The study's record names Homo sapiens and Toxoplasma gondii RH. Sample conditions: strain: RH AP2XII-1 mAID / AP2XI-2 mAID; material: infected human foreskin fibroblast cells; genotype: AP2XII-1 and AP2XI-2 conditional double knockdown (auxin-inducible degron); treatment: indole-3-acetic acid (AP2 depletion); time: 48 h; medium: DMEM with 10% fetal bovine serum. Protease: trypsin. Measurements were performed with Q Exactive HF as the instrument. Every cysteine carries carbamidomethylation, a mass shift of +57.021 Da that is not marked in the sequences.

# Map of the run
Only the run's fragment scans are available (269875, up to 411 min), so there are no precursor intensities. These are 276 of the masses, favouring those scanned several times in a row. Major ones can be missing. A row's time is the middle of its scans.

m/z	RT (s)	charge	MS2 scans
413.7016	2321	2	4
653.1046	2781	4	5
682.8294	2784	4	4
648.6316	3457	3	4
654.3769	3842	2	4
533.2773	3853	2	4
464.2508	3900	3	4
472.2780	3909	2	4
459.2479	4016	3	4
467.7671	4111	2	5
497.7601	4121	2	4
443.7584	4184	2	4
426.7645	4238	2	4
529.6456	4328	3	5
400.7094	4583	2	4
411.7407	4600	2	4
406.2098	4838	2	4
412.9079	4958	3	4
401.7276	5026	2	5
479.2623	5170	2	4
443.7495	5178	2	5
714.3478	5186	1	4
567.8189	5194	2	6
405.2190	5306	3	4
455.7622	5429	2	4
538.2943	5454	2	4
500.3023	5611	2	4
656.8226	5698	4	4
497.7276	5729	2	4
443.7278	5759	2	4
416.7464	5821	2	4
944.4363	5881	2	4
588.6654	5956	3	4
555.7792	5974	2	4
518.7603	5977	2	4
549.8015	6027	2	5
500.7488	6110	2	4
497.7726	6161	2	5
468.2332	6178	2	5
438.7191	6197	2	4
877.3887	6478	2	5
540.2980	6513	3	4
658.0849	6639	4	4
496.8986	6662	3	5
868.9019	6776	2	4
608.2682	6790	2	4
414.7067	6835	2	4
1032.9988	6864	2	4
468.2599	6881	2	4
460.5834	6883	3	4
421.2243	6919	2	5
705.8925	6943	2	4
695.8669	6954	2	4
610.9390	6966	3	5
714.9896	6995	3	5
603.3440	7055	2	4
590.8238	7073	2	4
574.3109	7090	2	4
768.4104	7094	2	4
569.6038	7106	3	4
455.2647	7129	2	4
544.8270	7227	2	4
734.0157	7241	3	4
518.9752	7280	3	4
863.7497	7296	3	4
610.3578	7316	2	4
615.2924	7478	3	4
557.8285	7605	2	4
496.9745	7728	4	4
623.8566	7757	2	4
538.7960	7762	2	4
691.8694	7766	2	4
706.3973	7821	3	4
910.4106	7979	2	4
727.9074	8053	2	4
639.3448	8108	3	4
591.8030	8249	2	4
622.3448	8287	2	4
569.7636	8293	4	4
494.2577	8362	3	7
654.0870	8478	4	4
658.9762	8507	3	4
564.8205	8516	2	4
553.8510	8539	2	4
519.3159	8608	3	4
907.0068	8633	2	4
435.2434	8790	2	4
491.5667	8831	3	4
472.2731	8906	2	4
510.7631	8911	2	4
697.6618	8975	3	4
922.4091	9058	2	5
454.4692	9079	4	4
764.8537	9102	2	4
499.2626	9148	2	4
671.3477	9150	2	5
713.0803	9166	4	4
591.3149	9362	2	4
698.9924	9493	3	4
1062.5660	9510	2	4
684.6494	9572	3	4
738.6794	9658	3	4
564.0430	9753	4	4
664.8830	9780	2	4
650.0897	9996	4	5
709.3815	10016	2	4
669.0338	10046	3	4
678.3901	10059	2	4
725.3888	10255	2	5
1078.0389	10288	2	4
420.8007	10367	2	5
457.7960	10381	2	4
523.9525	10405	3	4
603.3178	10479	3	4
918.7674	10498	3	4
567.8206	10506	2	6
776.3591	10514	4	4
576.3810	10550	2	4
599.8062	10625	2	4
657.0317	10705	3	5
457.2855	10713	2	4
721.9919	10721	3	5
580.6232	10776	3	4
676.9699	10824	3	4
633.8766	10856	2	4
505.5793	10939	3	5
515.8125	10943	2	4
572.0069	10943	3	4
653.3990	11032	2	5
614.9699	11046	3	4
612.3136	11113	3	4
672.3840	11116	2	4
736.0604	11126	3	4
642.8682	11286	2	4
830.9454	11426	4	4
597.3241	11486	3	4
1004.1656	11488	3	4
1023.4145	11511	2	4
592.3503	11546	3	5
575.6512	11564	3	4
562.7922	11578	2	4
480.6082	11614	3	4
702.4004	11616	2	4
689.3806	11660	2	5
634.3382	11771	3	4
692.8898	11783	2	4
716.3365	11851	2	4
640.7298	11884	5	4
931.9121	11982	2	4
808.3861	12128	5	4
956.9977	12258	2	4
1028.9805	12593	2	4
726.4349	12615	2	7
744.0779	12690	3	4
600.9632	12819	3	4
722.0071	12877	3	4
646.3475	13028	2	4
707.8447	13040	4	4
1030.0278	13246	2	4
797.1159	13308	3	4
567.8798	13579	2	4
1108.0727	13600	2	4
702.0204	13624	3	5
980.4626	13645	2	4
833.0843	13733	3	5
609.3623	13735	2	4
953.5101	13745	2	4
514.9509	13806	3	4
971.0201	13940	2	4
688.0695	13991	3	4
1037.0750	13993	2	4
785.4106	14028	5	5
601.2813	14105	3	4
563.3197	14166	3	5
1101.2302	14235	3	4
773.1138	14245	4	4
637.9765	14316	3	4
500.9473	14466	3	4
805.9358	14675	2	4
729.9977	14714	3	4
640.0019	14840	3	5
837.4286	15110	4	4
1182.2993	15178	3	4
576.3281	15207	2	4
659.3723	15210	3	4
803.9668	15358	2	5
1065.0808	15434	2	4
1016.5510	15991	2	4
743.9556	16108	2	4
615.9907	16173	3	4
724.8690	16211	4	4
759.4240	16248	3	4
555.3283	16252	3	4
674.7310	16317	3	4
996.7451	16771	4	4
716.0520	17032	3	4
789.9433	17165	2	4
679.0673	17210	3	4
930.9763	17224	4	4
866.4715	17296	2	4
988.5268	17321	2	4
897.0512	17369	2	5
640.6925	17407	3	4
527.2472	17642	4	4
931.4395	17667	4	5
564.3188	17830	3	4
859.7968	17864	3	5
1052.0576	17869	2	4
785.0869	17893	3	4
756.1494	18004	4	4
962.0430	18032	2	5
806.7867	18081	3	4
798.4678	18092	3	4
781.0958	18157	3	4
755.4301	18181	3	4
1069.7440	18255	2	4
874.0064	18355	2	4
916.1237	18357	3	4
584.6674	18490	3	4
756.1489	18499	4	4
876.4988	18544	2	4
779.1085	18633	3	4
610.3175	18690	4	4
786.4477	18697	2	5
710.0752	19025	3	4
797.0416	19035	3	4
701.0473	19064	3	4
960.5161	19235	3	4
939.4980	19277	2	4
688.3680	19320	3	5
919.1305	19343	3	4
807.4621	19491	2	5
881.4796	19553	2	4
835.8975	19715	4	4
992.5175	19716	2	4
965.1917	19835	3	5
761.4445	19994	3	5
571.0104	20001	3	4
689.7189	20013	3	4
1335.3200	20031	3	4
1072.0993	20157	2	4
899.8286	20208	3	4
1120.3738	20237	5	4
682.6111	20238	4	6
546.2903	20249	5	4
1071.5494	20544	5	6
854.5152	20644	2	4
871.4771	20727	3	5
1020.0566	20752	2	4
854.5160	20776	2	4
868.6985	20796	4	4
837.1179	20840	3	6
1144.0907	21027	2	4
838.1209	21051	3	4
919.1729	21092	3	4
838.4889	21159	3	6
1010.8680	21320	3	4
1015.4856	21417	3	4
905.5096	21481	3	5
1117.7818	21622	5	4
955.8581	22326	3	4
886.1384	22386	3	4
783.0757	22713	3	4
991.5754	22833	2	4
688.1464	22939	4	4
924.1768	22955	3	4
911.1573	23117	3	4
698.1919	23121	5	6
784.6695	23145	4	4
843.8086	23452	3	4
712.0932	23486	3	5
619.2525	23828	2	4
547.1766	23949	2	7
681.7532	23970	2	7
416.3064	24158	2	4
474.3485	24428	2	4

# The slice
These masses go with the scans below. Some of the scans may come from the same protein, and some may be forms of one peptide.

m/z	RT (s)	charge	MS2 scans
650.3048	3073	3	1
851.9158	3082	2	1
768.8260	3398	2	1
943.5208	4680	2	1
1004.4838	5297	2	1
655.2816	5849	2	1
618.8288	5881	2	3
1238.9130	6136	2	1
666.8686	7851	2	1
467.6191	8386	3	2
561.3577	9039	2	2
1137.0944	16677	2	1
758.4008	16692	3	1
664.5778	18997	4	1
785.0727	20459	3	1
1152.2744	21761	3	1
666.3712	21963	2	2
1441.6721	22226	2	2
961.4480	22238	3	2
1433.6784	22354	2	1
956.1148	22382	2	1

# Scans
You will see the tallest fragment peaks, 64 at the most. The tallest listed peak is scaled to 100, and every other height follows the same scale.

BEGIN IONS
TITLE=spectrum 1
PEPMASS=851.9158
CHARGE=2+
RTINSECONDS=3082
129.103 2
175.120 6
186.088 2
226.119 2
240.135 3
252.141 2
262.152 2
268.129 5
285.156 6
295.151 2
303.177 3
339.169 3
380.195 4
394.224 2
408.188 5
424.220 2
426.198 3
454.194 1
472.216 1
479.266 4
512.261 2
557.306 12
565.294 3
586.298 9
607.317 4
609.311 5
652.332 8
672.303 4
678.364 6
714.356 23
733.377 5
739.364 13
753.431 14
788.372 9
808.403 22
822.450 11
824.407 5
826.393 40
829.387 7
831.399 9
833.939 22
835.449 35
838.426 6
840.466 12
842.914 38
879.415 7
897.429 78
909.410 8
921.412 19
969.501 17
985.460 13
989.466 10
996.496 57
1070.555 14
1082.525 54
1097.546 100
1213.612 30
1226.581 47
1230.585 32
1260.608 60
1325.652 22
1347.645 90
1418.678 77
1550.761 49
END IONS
Plausible peptides:
1) QGVASYTVASSSTTTSR [very high, 99%]
Matched peaks:
m/z 175.120: y1
m/z 186.088: b2
m/z 262.152: y2
m/z 268.129: b3-NH3
m/z 285.156: b3
m/z 339.169: b4-NH3
m/z 426.198: b5-NH3
m/z 565.294: y5
m/z 652.332: y6
m/z 739.364: y7
m/z 826.393: y8
m/z 842.914: prec-H2O++
m/z 879.415: y9-H2O
m/z 897.429: y9
m/z 996.496: y10
m/z 1097.546: y11
m/z 1260.608: y12
m/z 1347.645: y13
m/z 1418.678: y14

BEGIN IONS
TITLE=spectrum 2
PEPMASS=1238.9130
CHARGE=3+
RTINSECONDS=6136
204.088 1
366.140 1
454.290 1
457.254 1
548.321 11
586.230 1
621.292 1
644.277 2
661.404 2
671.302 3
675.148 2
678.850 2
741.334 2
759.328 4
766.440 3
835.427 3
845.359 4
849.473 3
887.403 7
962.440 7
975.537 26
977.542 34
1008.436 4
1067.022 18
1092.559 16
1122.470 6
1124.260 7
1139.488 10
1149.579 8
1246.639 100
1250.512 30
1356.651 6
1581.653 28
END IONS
Plausible peptides:
1) GYGQHQSSYGGQPYAPQGYGQQQPGN(deam)GASTLPIYR as its M+1 isotope [high, 90%]
Matched peaks:
m/z 548.321: y4
m/z 661.404: y5
m/z 671.302: b6
m/z 678.850: y13-H2O++
m/z 835.427: y16-H2O++
m/z 845.359: b8
m/z 849.473: y7
m/z 977.542: y9
m/z 1008.436: b9
m/z 1067.022: y20++
m/z 1092.559: y10
m/z 1122.470: b11
m/z 1149.579: y11
m/z 1246.639: y12
m/z 1250.512: b12
m/z 1581.653: b15

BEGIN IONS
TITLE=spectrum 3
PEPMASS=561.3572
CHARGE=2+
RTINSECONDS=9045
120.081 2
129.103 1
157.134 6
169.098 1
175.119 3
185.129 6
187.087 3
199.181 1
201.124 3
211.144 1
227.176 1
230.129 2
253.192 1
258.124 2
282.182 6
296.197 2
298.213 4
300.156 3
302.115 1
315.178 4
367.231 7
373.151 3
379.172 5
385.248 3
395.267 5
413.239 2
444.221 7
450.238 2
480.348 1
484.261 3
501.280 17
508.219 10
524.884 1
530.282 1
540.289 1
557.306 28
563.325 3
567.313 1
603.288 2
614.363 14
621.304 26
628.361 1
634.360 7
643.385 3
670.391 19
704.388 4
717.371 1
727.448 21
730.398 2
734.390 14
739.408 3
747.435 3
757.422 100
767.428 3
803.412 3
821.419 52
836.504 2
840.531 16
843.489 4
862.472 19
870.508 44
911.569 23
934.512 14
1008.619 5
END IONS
Plausible peptides:
1) LPALLLPASAR [very high, 99%]
Matched peaks:
m/z 175.119: y1
m/z 211.144: b2
m/z 282.182: b3
m/z 315.178: y3-H2O
m/z 395.267: b4
m/z 501.280: y5
m/z 614.363: y6
m/z 727.448: y7
m/z 840.531: y8
m/z 911.569: y9
m/z 1008.619: y10
Likely interfering peptide: ALISILEGM(ox)R, 2+, precursor 559.82. Ions: b2 185.129, b3 298.213, b4 385.248, y4 508.219, y5 621.304, y6 734.390, y7 821.419

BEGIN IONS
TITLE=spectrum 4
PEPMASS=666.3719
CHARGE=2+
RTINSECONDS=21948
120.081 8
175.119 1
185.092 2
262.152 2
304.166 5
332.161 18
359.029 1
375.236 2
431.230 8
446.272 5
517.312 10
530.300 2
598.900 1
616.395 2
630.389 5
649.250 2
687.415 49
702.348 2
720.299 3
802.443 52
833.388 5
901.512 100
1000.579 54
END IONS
Plausible peptides:
1) (ac)-AAFVVDGLAALSR [very high, 99%]
Matched peaks:
m/z 120.081: immonium F
m/z 175.119: y1
m/z 185.092: b2
m/z 262.152: y2
m/z 304.166: a3
m/z 332.161: b3
m/z 375.236: y3
m/z 431.230: b4
m/z 446.272: y4
m/z 517.312: y5
m/z 530.300: b5
m/z 630.389: y6
m/z 687.415: y7
m/z 702.348: b7
m/z 802.443: y8
m/z 901.512: y9
m/z 1000.579: y10

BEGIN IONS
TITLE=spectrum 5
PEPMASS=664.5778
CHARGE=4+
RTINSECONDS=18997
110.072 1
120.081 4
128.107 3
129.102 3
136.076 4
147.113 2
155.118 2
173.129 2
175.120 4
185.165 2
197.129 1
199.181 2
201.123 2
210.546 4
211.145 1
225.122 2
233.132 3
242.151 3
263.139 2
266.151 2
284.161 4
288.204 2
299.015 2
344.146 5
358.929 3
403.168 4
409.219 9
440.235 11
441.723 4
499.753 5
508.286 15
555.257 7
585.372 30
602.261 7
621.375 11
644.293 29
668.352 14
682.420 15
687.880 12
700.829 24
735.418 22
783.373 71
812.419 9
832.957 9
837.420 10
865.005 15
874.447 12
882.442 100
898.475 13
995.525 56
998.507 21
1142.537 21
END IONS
Plausible peptides:
1) M(ox)KEHTELLCELIEDYNLVSFR [very high, 99%]
Matched peaks:
m/z 110.072: immonium H
m/z 120.081: immonium F
m/z 136.076: immonium Y
m/z 175.120: y1
m/z 403.168: int. LCE
m/z 409.219: y3
m/z 499.753: b8++
m/z 508.286: y4
m/z 621.375: y5
m/z 644.293: b10++
m/z 700.829: b11++
m/z 735.418: y6
m/z 898.475: y7
m/z 998.507: b8
m/z 1142.537: y9

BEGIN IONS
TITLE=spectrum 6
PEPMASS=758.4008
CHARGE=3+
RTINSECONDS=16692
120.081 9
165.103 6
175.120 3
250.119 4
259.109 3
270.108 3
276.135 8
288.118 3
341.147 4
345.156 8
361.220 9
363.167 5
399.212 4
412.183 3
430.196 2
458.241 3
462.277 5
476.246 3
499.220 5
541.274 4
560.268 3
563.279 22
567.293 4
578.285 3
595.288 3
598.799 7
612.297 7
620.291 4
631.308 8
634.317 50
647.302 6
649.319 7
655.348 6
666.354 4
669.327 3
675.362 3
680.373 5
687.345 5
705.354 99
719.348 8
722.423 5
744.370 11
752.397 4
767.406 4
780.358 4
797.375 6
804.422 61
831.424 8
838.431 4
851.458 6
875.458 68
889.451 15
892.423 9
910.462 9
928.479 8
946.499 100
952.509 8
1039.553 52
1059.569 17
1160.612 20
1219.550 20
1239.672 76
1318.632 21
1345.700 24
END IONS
Plausible peptides:
1) GETAASINALGQTLAAVAASDVSR [very high, 99%]
Matched peaks:
m/z 175.120: y1
m/z 270.108: b3-H2O
m/z 288.118: b3
m/z 341.147: b4-H2O
m/z 361.220: y3
m/z 412.183: b5-H2O
m/z 430.196: b5
m/z 458.241: y4-H2O
m/z 476.246: y4
m/z 499.220: b6-H2O
m/z 563.279: y5
m/z 612.297: b7-H2O
m/z 634.317: y6
m/z 687.345: y7-H2O
m/z 705.354: y7
m/z 752.397: prec-H2O+++
m/z 797.375: b9-H2O
m/z 804.422: y8
m/z 875.458: y9
m/z 910.462: b10-H2O
m/z 928.479: b10
m/z 946.499: y10
m/z 1059.569: y11
m/z 1160.612: y12
m/z 1345.700: y14
Likely interfering peptide: FQSISTEFLALMK, 2+, precursor 757.90. Ions: b2 276.135, b3 363.167, y4 462.277, y6 722.423, y9 1039.553, y11 1239.672

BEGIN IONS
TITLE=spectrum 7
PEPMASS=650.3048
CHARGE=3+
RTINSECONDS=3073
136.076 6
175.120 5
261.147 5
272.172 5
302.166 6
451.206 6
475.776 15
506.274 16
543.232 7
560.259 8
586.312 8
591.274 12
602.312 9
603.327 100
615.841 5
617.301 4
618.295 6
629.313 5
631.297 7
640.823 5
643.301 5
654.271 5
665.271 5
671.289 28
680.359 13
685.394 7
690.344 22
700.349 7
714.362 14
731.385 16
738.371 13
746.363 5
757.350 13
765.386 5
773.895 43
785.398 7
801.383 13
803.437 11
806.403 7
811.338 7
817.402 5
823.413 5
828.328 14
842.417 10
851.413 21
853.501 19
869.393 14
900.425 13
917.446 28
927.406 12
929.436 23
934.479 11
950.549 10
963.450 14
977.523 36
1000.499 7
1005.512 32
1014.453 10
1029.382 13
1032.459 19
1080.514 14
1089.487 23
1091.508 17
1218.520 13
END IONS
Plausible peptides:
1) GYGQHQPTYGEQPYAPR [very high, 99%]
Matched peaks:
m/z 136.076: immonium Y
m/z 175.120: y1
m/z 272.172: y2
m/z 302.166: y5++
m/z 451.206: int. GQHQ
m/z 506.274: y4
m/z 543.232: b5
m/z 603.327: y5
m/z 631.297: y11-NH3++
m/z 643.301: a6
m/z 654.271: b6-NH3
m/z 671.289: b6
m/z 714.362: y6-NH3
m/z 731.385: y6
m/z 842.417: y7-H2O
m/z 869.393: b8
m/z 900.425: y8-NH3
m/z 917.446: y8
m/z 1014.453: b9-H2O
m/z 1032.459: b9
m/z 1080.514: y9
m/z 1089.487: b10
m/z 1218.520: b11

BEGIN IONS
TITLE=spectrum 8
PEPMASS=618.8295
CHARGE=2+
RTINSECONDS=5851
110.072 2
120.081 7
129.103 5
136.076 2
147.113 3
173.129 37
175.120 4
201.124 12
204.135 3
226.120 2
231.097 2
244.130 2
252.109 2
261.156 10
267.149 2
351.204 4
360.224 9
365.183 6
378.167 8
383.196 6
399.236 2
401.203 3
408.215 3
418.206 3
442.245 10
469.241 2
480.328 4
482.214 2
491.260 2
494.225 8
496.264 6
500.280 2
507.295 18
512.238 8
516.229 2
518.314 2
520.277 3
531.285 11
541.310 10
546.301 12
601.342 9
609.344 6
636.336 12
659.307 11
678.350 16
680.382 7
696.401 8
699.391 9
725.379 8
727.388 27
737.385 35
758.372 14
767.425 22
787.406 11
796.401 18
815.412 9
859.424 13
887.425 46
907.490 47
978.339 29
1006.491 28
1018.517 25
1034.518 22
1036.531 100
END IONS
Plausible peptides:
1) TVEGLTEFVNK [very high, 99%]
Matched peaks:
m/z 120.081: immonium F
m/z 129.103: y1-H2O
m/z 147.113: y1
m/z 173.129: a2
m/z 201.124: b2
m/z 231.097: int. TE
m/z 244.130: y2-NH3
m/z 261.156: y2
m/z 360.224: y3
m/z 378.167: int. TEF
m/z 401.203: int. EGLT
m/z 507.295: y4
m/z 636.336: y5
m/z 737.385: y6
m/z 859.424: b8-H2O
m/z 907.490: y8
m/z 1018.517: y9-H2O
m/z 1036.531: y9

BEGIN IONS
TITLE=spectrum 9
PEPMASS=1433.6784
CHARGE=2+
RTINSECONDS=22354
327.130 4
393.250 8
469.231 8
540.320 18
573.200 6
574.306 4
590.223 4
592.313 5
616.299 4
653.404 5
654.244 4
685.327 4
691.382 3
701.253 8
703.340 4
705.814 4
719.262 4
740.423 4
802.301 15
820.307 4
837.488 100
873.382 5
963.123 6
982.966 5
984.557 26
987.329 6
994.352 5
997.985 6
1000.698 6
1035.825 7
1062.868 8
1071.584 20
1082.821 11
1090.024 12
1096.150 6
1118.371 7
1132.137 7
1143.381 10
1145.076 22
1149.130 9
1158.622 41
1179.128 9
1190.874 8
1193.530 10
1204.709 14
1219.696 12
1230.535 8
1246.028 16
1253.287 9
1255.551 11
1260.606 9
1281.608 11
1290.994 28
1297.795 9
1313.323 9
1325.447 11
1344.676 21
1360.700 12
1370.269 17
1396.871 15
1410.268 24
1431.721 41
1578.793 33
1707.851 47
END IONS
Plausible peptides:
1) MDGTANETPLEEFSWSSFPSIFFVK [very high, 99%]
Matched peaks:
m/z 393.250: y3
m/z 469.231: int. PLEE
m/z 540.320: y4
m/z 573.200: b6-NH3
m/z 590.223: b6
m/z 592.313: int. PSIFF
m/z 616.299: int. PLEEF
m/z 653.404: y5
m/z 691.382: int. PSIFFV
m/z 701.253: b7-H2O
m/z 719.262: b7
m/z 740.423: y6
m/z 802.301: b8-H2O
m/z 820.307: b8
m/z 837.488: y7
m/z 984.557: y8
m/z 1071.584: y9
m/z 1158.622: y10
m/z 1344.676: y11
m/z 1431.721: y12
m/z 1578.793: y13
m/z 1707.851: y14

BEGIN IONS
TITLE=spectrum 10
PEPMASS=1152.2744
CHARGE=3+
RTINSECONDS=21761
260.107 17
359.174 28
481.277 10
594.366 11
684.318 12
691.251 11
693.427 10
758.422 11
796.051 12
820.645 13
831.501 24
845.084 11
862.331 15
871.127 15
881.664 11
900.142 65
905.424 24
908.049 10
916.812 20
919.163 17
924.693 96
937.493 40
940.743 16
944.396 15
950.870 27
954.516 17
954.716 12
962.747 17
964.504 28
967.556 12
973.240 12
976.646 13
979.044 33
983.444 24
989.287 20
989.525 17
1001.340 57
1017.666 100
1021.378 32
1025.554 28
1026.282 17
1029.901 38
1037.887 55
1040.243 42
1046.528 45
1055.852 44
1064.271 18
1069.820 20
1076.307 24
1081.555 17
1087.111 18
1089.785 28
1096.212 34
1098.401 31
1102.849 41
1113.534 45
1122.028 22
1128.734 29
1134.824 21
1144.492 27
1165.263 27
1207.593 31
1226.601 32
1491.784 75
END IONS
Plausible peptides:
1) CVVLPAAQILVAQAASQAYSSVLAHASGSEAEVR as its M+1 isotope [low, 45%]
2) TSFNDSLTFLENAADVGGLAIALQAYSKRLLR [very low, 10%]
Another sequence also explains some of the peaks.
Matched peaks, taking the likeliest candidate:
m/z 260.107: b2
m/z 359.174: b3
m/z 905.424: y9
m/z 1113.534: y11
m/z 1226.601: y12
m/z 1491.784: y30++

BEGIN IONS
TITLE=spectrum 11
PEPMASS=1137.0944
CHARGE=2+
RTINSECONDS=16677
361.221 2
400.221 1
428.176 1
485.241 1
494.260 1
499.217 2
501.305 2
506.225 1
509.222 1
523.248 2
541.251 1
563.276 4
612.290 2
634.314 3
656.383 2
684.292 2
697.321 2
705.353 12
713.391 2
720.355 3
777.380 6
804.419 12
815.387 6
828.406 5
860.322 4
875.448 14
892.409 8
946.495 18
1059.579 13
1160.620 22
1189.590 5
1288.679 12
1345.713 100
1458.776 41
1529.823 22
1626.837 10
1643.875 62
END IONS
The same neutral mass as scan 6, in a different charge state and at about the same time. Shared peaks include that scan's y6, y7, y8, y9, y10, y11, y12 and y14.
Plausible peptides:
1) GETAASINALGQTLAAVAASDVSR [very high, 99%]
Matched peaks:
m/z 361.221: y3
m/z 400.221: int. LGQT
m/z 499.217: b6-H2O
m/z 563.276: y5
m/z 612.290: b7-H2O
m/z 634.314: y6
m/z 705.353: y7
m/z 804.419: y8
m/z 815.387: b9
m/z 875.448: y9
m/z 946.495: y10
m/z 1059.579: y11
m/z 1160.620: y12
m/z 1288.679: y13
m/z 1345.713: y14
m/z 1458.776: y15
m/z 1529.823: y16
m/z 1626.837: y17-NH3
m/z 1643.875: y17

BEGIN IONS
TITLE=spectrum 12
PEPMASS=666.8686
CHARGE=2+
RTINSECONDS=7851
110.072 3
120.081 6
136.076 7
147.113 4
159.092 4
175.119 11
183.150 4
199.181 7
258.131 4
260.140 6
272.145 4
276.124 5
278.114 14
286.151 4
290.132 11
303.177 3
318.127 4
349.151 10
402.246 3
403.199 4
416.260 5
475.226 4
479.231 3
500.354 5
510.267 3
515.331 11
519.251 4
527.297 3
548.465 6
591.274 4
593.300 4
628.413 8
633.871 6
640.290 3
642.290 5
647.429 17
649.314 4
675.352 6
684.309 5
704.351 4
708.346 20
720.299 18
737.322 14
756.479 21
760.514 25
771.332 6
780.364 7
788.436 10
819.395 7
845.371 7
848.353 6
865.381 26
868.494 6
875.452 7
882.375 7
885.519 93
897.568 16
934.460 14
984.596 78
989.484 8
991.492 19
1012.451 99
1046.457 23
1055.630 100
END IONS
Plausible peptides:
1) YNAVEQIIINR [very high, 99%]
Matched peaks:
m/z 136.076: immonium Y
m/z 175.119: y1
m/z 278.114: b2
m/z 349.151: b3
m/z 402.246: y3
m/z 515.331: y4
m/z 628.413: y5
m/z 756.479: y6
m/z 868.494: y7-NH3
m/z 885.519: y7
m/z 984.596: y8
m/z 1055.630: y9

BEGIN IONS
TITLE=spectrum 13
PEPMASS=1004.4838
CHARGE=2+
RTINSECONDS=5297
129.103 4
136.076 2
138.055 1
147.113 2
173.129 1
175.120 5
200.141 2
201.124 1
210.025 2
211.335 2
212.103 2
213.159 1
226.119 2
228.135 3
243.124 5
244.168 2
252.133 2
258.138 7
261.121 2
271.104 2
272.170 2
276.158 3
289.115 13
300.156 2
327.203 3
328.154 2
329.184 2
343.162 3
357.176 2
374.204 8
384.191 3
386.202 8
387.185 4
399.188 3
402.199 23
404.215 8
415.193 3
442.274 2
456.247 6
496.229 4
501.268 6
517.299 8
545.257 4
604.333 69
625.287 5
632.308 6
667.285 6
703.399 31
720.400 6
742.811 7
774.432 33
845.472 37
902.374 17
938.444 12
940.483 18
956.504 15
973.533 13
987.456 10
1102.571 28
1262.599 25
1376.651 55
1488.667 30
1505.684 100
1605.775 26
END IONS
Plausible peptides:
1) SSNLVENCEQAAVSLQEK as its M+2 isotope [very high, 99%]
Matched peaks:
m/z 129.103: y1-H2O
m/z 147.113: y1
m/z 173.129: int. SL-CO
m/z 200.141: int. NL-CO
m/z 201.124: int. SL
m/z 213.159: int. LV
m/z 228.135: int. NL
m/z 261.121: a3
m/z 271.104: b3-H2O
m/z 276.158: y2
m/z 289.115: b3
m/z 327.203: int. NLV
m/z 329.184: int. SLQ
m/z 343.162: int. VEN
m/z 374.204: a4
m/z 384.191: b4-H2O
m/z 386.202: y3-H2O
m/z 387.185: y3-NH3
m/z 402.199: b4
m/z 404.215: y3
m/z 456.247: int. NLVE
m/z 501.268: b5
m/z 517.299: y4
m/z 604.333: y5
m/z 703.399: y6
m/z 774.432: y7
m/z 845.472: y8
m/z 956.504: y9-NH3
m/z 973.533: y9
m/z 1102.571: y10
m/z 1262.599: y11
m/z 1376.651: y12
m/z 1488.667: y13-NH3
m/z 1505.684: y13

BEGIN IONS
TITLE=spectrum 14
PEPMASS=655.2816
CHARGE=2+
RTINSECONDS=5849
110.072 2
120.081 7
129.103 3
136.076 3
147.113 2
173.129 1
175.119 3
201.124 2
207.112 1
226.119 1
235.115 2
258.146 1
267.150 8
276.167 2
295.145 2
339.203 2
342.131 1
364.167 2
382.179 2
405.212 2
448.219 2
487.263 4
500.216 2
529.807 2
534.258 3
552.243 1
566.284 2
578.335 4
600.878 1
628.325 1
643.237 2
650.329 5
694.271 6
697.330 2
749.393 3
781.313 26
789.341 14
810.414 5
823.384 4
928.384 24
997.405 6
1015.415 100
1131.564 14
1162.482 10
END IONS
Plausible peptides:
1) FFSFSCEETR [very high, 99%]
Matched peaks:
m/z 120.081: immonium F
m/z 175.119: y1
m/z 267.150: a2
m/z 276.167: y2
m/z 295.145: b2
m/z 364.167: b3-H2O
m/z 382.179: b3
m/z 405.212: y3
m/z 534.258: y4
m/z 781.313: y6
m/z 928.384: y7
m/z 997.405: y8-H2O
m/z 1015.415: y8
m/z 1162.482: y9

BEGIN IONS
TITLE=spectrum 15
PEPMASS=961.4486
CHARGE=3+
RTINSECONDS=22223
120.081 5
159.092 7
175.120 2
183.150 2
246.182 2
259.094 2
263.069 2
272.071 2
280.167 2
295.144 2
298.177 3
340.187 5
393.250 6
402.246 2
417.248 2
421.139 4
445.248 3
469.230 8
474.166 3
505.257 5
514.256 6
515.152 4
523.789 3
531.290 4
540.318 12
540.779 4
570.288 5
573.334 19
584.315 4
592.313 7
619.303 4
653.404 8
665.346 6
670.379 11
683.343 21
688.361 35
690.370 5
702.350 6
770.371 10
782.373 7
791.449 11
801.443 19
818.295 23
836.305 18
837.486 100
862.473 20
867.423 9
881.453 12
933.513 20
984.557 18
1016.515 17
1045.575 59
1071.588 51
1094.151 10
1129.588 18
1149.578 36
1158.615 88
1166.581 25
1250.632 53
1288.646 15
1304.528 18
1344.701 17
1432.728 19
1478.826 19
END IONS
Relative to scan 9, this peptide measures about 15.98 Da heavier. Shared peaks include scan 9's y3, y4, y5, y7, y8, y9, y10 and y11. Shifted by that mass: scan 9's b8 to 836.305.
Plausible peptides:
1) M(ox)DGTANETPLEEFSWSSFPSIFFVK [very high, 99%]
Matched peaks:
m/z 120.081: immonium F
m/z 159.092: immonium W
m/z 246.182: y2
m/z 259.094: int. EE
m/z 263.069: b2
m/z 280.167: int. PSI-H2O
m/z 295.144: int. FF
m/z 298.177: int. PSI
m/z 340.187: int. PLE
m/z 393.250: y3
m/z 421.139: b4
m/z 445.248: int. FPSI
m/z 469.230: int. PLEE
m/z 474.166: b5-H2O
m/z 540.318: y4
m/z 592.313: int. PSIFF
m/z 653.404: y5
m/z 818.295: b8-H2O
m/z 836.305: b8
m/z 837.486: y7
m/z 984.557: y8
m/z 1071.588: y9
m/z 1158.615: y10
m/z 1304.528: b12
m/z 1344.701: y11

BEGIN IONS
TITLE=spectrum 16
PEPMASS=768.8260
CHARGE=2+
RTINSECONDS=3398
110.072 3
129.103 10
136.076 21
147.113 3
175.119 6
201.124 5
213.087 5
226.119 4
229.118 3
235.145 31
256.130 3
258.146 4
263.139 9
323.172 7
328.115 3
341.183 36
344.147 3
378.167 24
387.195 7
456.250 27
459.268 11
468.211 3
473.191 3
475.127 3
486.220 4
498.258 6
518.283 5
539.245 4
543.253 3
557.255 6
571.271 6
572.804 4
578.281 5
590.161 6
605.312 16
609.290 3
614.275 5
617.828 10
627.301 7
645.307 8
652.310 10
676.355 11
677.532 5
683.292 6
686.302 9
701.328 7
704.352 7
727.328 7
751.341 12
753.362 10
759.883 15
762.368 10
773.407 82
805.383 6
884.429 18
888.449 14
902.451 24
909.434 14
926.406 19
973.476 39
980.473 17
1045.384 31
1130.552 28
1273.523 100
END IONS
Plausible peptides:
1) YVDLDEDDDPDKP as its M+1 isotope [very high, 99%]
Matched peaks:
m/z 136.076: immonium Y
m/z 235.145: a2
m/z 263.139: b2
m/z 328.115: int. DDP
m/z 341.183: y3-H2O
m/z 344.147: int. DLD
m/z 378.167: b3
m/z 456.250: y4
m/z 473.191: int. DLDE
m/z 571.271: y5
m/z 686.302: y6
m/z 1045.384: y9
m/z 1273.523: y11

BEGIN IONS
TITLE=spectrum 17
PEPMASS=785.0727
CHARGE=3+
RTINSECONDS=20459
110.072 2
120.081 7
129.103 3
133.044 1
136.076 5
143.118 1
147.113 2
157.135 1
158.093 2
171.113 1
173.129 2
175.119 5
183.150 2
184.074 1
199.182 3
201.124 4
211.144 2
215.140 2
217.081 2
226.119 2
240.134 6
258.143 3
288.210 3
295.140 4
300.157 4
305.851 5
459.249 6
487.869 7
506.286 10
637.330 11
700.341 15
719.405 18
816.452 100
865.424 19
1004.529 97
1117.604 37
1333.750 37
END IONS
Plausible peptides:
1) LSGLCSLFAASEISTPFLHFR [high, 90%]
Matched peaks:
m/z 110.072: immonium H
m/z 120.081: immonium F
m/z 133.044: immonium C(cam)
m/z 143.118: int. GL-CO
m/z 158.093: y1-NH3
m/z 171.113: int. GL
m/z 173.129: a2
m/z 175.119: y1
m/z 201.124: b2
m/z 217.081: int. SE
m/z 240.134: b3-H2O
m/z 258.143: b3
m/z 459.249: y3
m/z 719.405: y5
m/z 816.452: y6
m/z 1004.529: y8
m/z 1117.604: y9

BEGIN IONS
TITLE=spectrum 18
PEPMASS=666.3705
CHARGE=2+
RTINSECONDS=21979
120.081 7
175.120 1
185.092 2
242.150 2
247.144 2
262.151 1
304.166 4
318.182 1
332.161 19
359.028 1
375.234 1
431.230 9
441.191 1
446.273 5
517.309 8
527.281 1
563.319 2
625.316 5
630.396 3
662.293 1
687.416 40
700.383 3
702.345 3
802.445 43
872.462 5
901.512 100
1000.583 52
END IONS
The same precursor as scan 4. The peaks in common include that scan's y3, y4, y5, y6, y7, y8, y9 and y10.
Plausible peptides:
1) (ac)-AAFVVDGLAALSR [very high, 99%]
Matched peaks:
m/z 120.081: immonium F
m/z 175.120: y1
m/z 185.092: b2
m/z 242.150: int. GLA
m/z 247.144: int. FV
m/z 262.151: y2
m/z 304.166: a3
m/z 318.182: int. AFV
m/z 332.161: b3
m/z 375.234: y3
m/z 431.230: b4
m/z 446.273: y4
m/z 517.309: y5
m/z 630.396: y6
m/z 687.416: y7
m/z 702.345: b7
m/z 802.445: y8
m/z 901.512: y9
m/z 1000.583: y10

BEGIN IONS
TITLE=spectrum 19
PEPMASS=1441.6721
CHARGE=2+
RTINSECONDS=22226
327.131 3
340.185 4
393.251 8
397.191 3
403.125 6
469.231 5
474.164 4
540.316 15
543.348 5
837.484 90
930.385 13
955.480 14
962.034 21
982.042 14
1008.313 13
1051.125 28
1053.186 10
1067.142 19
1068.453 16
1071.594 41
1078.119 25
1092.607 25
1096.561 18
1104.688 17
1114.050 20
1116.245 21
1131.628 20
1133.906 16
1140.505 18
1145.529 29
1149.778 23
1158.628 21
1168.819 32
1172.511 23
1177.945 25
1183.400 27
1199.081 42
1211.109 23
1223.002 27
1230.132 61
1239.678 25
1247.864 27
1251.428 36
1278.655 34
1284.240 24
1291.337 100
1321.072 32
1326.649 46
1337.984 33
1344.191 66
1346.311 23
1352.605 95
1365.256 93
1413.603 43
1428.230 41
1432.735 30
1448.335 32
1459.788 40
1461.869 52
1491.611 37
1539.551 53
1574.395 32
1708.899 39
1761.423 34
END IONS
Same neutral mass as scan 15, in a different charge state and at about the same time. Recurring here: scan 15's y3, y4, y7, y9 and y10.
Plausible peptides:
1) M(ox)DGTANETPLEEFSWSSFPSIFFVK [low, 60%]
Matched peaks:
m/z 393.251: y3
m/z 403.125: b4-H2O
m/z 474.164: b5-H2O
m/z 540.316: y4
m/z 837.484: y7
m/z 1071.594: y9
m/z 1158.628: y10

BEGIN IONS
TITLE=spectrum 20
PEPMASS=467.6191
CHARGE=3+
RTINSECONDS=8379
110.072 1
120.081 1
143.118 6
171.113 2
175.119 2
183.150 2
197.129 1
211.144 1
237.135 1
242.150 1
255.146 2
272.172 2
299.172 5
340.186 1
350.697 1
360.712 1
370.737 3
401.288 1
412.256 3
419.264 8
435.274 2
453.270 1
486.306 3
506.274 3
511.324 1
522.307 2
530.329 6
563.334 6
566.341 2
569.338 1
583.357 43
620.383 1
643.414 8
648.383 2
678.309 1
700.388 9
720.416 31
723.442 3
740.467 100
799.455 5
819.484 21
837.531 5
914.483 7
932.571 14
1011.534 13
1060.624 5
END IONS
Plausible peptides:
1) GLGLQLVHPTIPR [very high, 99%]
Matched peaks:
m/z 110.072: immonium H
m/z 143.118: a2
m/z 171.113: b2
m/z 175.119: y1
m/z 255.146: y2-NH3
m/z 272.172: y2
m/z 299.172: int. GLQ
m/z 360.712: y6++
m/z 412.256: int. LGLQ
m/z 486.306: y4
m/z 522.307: y9-NH3++
m/z 583.357: y5
m/z 720.416: y6
m/z 819.484: y7
m/z 932.571: y8
m/z 1060.624: y9

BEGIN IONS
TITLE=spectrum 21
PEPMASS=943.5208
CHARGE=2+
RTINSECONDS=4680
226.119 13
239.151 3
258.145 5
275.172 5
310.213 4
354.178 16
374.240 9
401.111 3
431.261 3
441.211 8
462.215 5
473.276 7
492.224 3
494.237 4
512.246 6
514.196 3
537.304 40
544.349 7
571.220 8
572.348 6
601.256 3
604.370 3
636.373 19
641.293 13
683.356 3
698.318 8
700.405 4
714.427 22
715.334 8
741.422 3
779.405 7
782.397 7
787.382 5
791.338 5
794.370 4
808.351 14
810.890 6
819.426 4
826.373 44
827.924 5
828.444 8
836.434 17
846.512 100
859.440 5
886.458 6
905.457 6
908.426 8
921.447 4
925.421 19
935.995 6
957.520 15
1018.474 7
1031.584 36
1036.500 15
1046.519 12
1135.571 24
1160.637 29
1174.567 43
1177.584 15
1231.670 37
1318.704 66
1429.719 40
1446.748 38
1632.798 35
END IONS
Plausible peptides:
1) AGVLTPPDLGPHPPPPAPR [low, 45%]
2) LACPAGARMQVSLSVGLR [very low, 20%]
Another sequence also explains some of the peaks.
Matched peaks, taking the likeliest candidate:
m/z 537.304: y5
m/z 636.373: b7
m/z 1446.748: b15

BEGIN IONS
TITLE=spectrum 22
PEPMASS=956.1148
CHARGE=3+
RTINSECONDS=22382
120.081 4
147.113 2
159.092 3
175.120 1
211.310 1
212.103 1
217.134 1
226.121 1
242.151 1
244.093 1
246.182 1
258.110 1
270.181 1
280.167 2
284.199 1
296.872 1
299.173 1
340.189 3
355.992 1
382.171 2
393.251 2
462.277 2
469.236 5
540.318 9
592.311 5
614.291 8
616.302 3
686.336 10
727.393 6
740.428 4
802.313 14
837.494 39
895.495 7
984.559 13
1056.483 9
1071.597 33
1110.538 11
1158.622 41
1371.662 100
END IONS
Same neutral mass as scan 9, in a different charge state and at about the same time. The peaks in common include that scan's y3, y4, y7, y8, y9 and y10.
Plausible peptides:
1) MDGTANETPLEEFSWSSFPSIFFVK [high, 90%]
Matched peaks:
m/z 120.081: immonium F
m/z 147.113: y1
m/z 159.092: immonium W
m/z 244.093: int. NE
m/z 246.182: y2
m/z 340.189: int. PLE
m/z 393.251: y3
m/z 540.318: y4
m/z 592.311: int. PSIFF
m/z 616.302: int. PLEEF
m/z 802.313: b8-H2O
m/z 837.494: y7
m/z 984.559: y8
m/z 1071.597: y9
m/z 1158.622: y10

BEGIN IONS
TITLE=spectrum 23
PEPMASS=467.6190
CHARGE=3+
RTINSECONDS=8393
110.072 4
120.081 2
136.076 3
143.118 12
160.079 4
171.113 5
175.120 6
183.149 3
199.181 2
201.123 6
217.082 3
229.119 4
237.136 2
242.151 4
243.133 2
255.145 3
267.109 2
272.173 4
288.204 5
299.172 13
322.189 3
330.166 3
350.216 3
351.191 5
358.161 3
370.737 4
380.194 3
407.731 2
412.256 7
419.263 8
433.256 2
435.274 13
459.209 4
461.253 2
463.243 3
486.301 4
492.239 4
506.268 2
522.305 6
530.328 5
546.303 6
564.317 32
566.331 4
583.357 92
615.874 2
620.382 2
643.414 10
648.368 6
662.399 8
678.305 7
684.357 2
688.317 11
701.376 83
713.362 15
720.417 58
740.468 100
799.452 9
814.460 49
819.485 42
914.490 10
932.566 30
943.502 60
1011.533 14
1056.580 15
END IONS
Same precursor as scan 20 and at about the same time. The peaks in common include that scan's b2, y1, y2, y4, y5, y6, y7 and y8.
Plausible peptides:
1) GLGLQLVHPTIPR [very high, 99%]
Matched peaks:
m/z 110.072: immonium H
m/z 143.118: a2
m/z 171.113: b2
m/z 175.120: y1
m/z 255.145: y2-NH3
m/z 272.173: y2
m/z 299.172: int. GLQ
m/z 350.216: int. LVH
m/z 412.256: int. LGLQ
m/z 486.301: y4
m/z 522.305: y9-NH3++
m/z 566.331: y5-NH3
m/z 583.357: y5
m/z 615.874: y11++
m/z 720.417: y6
m/z 819.485: y7
m/z 932.566: y8

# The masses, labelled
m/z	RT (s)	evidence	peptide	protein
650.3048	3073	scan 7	GYGQHQPTYGEQPYAPR	Putative transmembrane protein (A0A125YW60)
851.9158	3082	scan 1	QGVASYTVASSSTTTSR	TLC domain protein (B9QJK9)
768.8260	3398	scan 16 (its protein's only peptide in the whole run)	YVDLDEDDDPDKP as its M+1 isotope	GPN-loop GTPase 2 (V4ZB64) (rests on one peptide)
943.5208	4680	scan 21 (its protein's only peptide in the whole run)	AGVLTPPDLGPHPPPPAPR (only a guess)	CIC, if the peptide is right (rests on one peptide)
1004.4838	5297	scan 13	SSNLVENCEQAAVSLQEK as its M+2 isotope	Putative transmembrane protein (A0A125YW60)
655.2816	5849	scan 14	FFSFSCEETR	TLC domain protein (B9QJK9)
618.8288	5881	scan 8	TVEGLTEFVNK	Protein disulfide-isomerase (A0A0F7UU04)
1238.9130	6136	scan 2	GYGQHQSSYGGQPYAPQGYGQQQPGN(deam)GASTLPIYR as its M+1 isotope	Putative transmembrane protein (A0A125YW60)
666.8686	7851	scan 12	YNAVEQIIINR	OPA3 domain-containing protein (B9QJ27)
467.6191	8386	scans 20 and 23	GLGLQLVHPTIPR	Putative transmembrane protein (A0A125YW60)
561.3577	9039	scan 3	LPALLLPASAR	TLC domain protein (B9QJK9)
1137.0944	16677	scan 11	GETAASINALGQTLAAVAASDVSR	Putative transmembrane protein (A0A125YW60)
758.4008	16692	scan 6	GETAASINALGQTLAAVAASDVSR	Putative transmembrane protein (A0A125YW60)
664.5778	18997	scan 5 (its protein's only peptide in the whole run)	M(ox)KEHTELLCELIEDYNLVSFR	GPN-loop GTPase 2 (V4ZB64) (rests on one peptide)
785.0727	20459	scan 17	LSGLCSLFAASEISTPFLHFR	TLC domain protein (B9QJK9)
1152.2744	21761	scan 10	CVVLPAAQILVAQAASQAYSSVLAHASGSEAEVR as its M+1 isotope (only a guess)	TLC domain protein (B9QJK9), if the peptide is right
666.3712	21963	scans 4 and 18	(ac)-AAFVVDGLAALSR	TLC domain protein (B9QJK9)
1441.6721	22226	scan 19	M(ox)DGTANETPLEEFSWSSFPSIFFVK (uncertain)	Protein disulfide-isomerase (A0A0F7UU04), if the peptide is right
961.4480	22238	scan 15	M(ox)DGTANETPLEEFSWSSFPSIFFVK	Protein disulfide-isomerase (A0A0F7UU04)
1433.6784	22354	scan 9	MDGTANETPLEEFSWSSFPSIFFVK	Protein disulfide-isomerase (A0A0F7UU04)
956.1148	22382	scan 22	MDGTANETPLEEFSWSSFPSIFFVK	Protein disulfide-isomerase (A0A0F7UU04)

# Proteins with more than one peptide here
- Scans 1, 3, 4, 14, 17 and 18: 5 peptides of TLC domain protein (BN1205_103600, B9QJK9, Toxoplasma gondii). These scans cover residues 2-24, 61-71, 102-118 and 298-318 of its 435 residues. Scan 10 may belong here too.
- Scans 2, 6, 7, 11, 13, 20 and 23: 5 peptides of Putative transmembrane protein (BN1205_007120, A0A125YW60, Toxoplasma gondii). These scans cover residues 208-225, 244-280 and 822-873 of its 875 residues.
- Scans 5 and 16: 2 peptides of GPN-loop GTPase 2 (BN1205_030800, V4ZB64, Toxoplasma gondii). These scans cover residues 215-235 and 291-303 of its 303 residues.
- Scans 8, 9, 15 and 22: 2 peptides of Protein disulfide-isomerase (BN1205_009420, A0A0F7UU04, Toxoplasma gondii). These scans cover residues 408-432 and 446-456 of its 471 residues. Scan 19 may belong here too.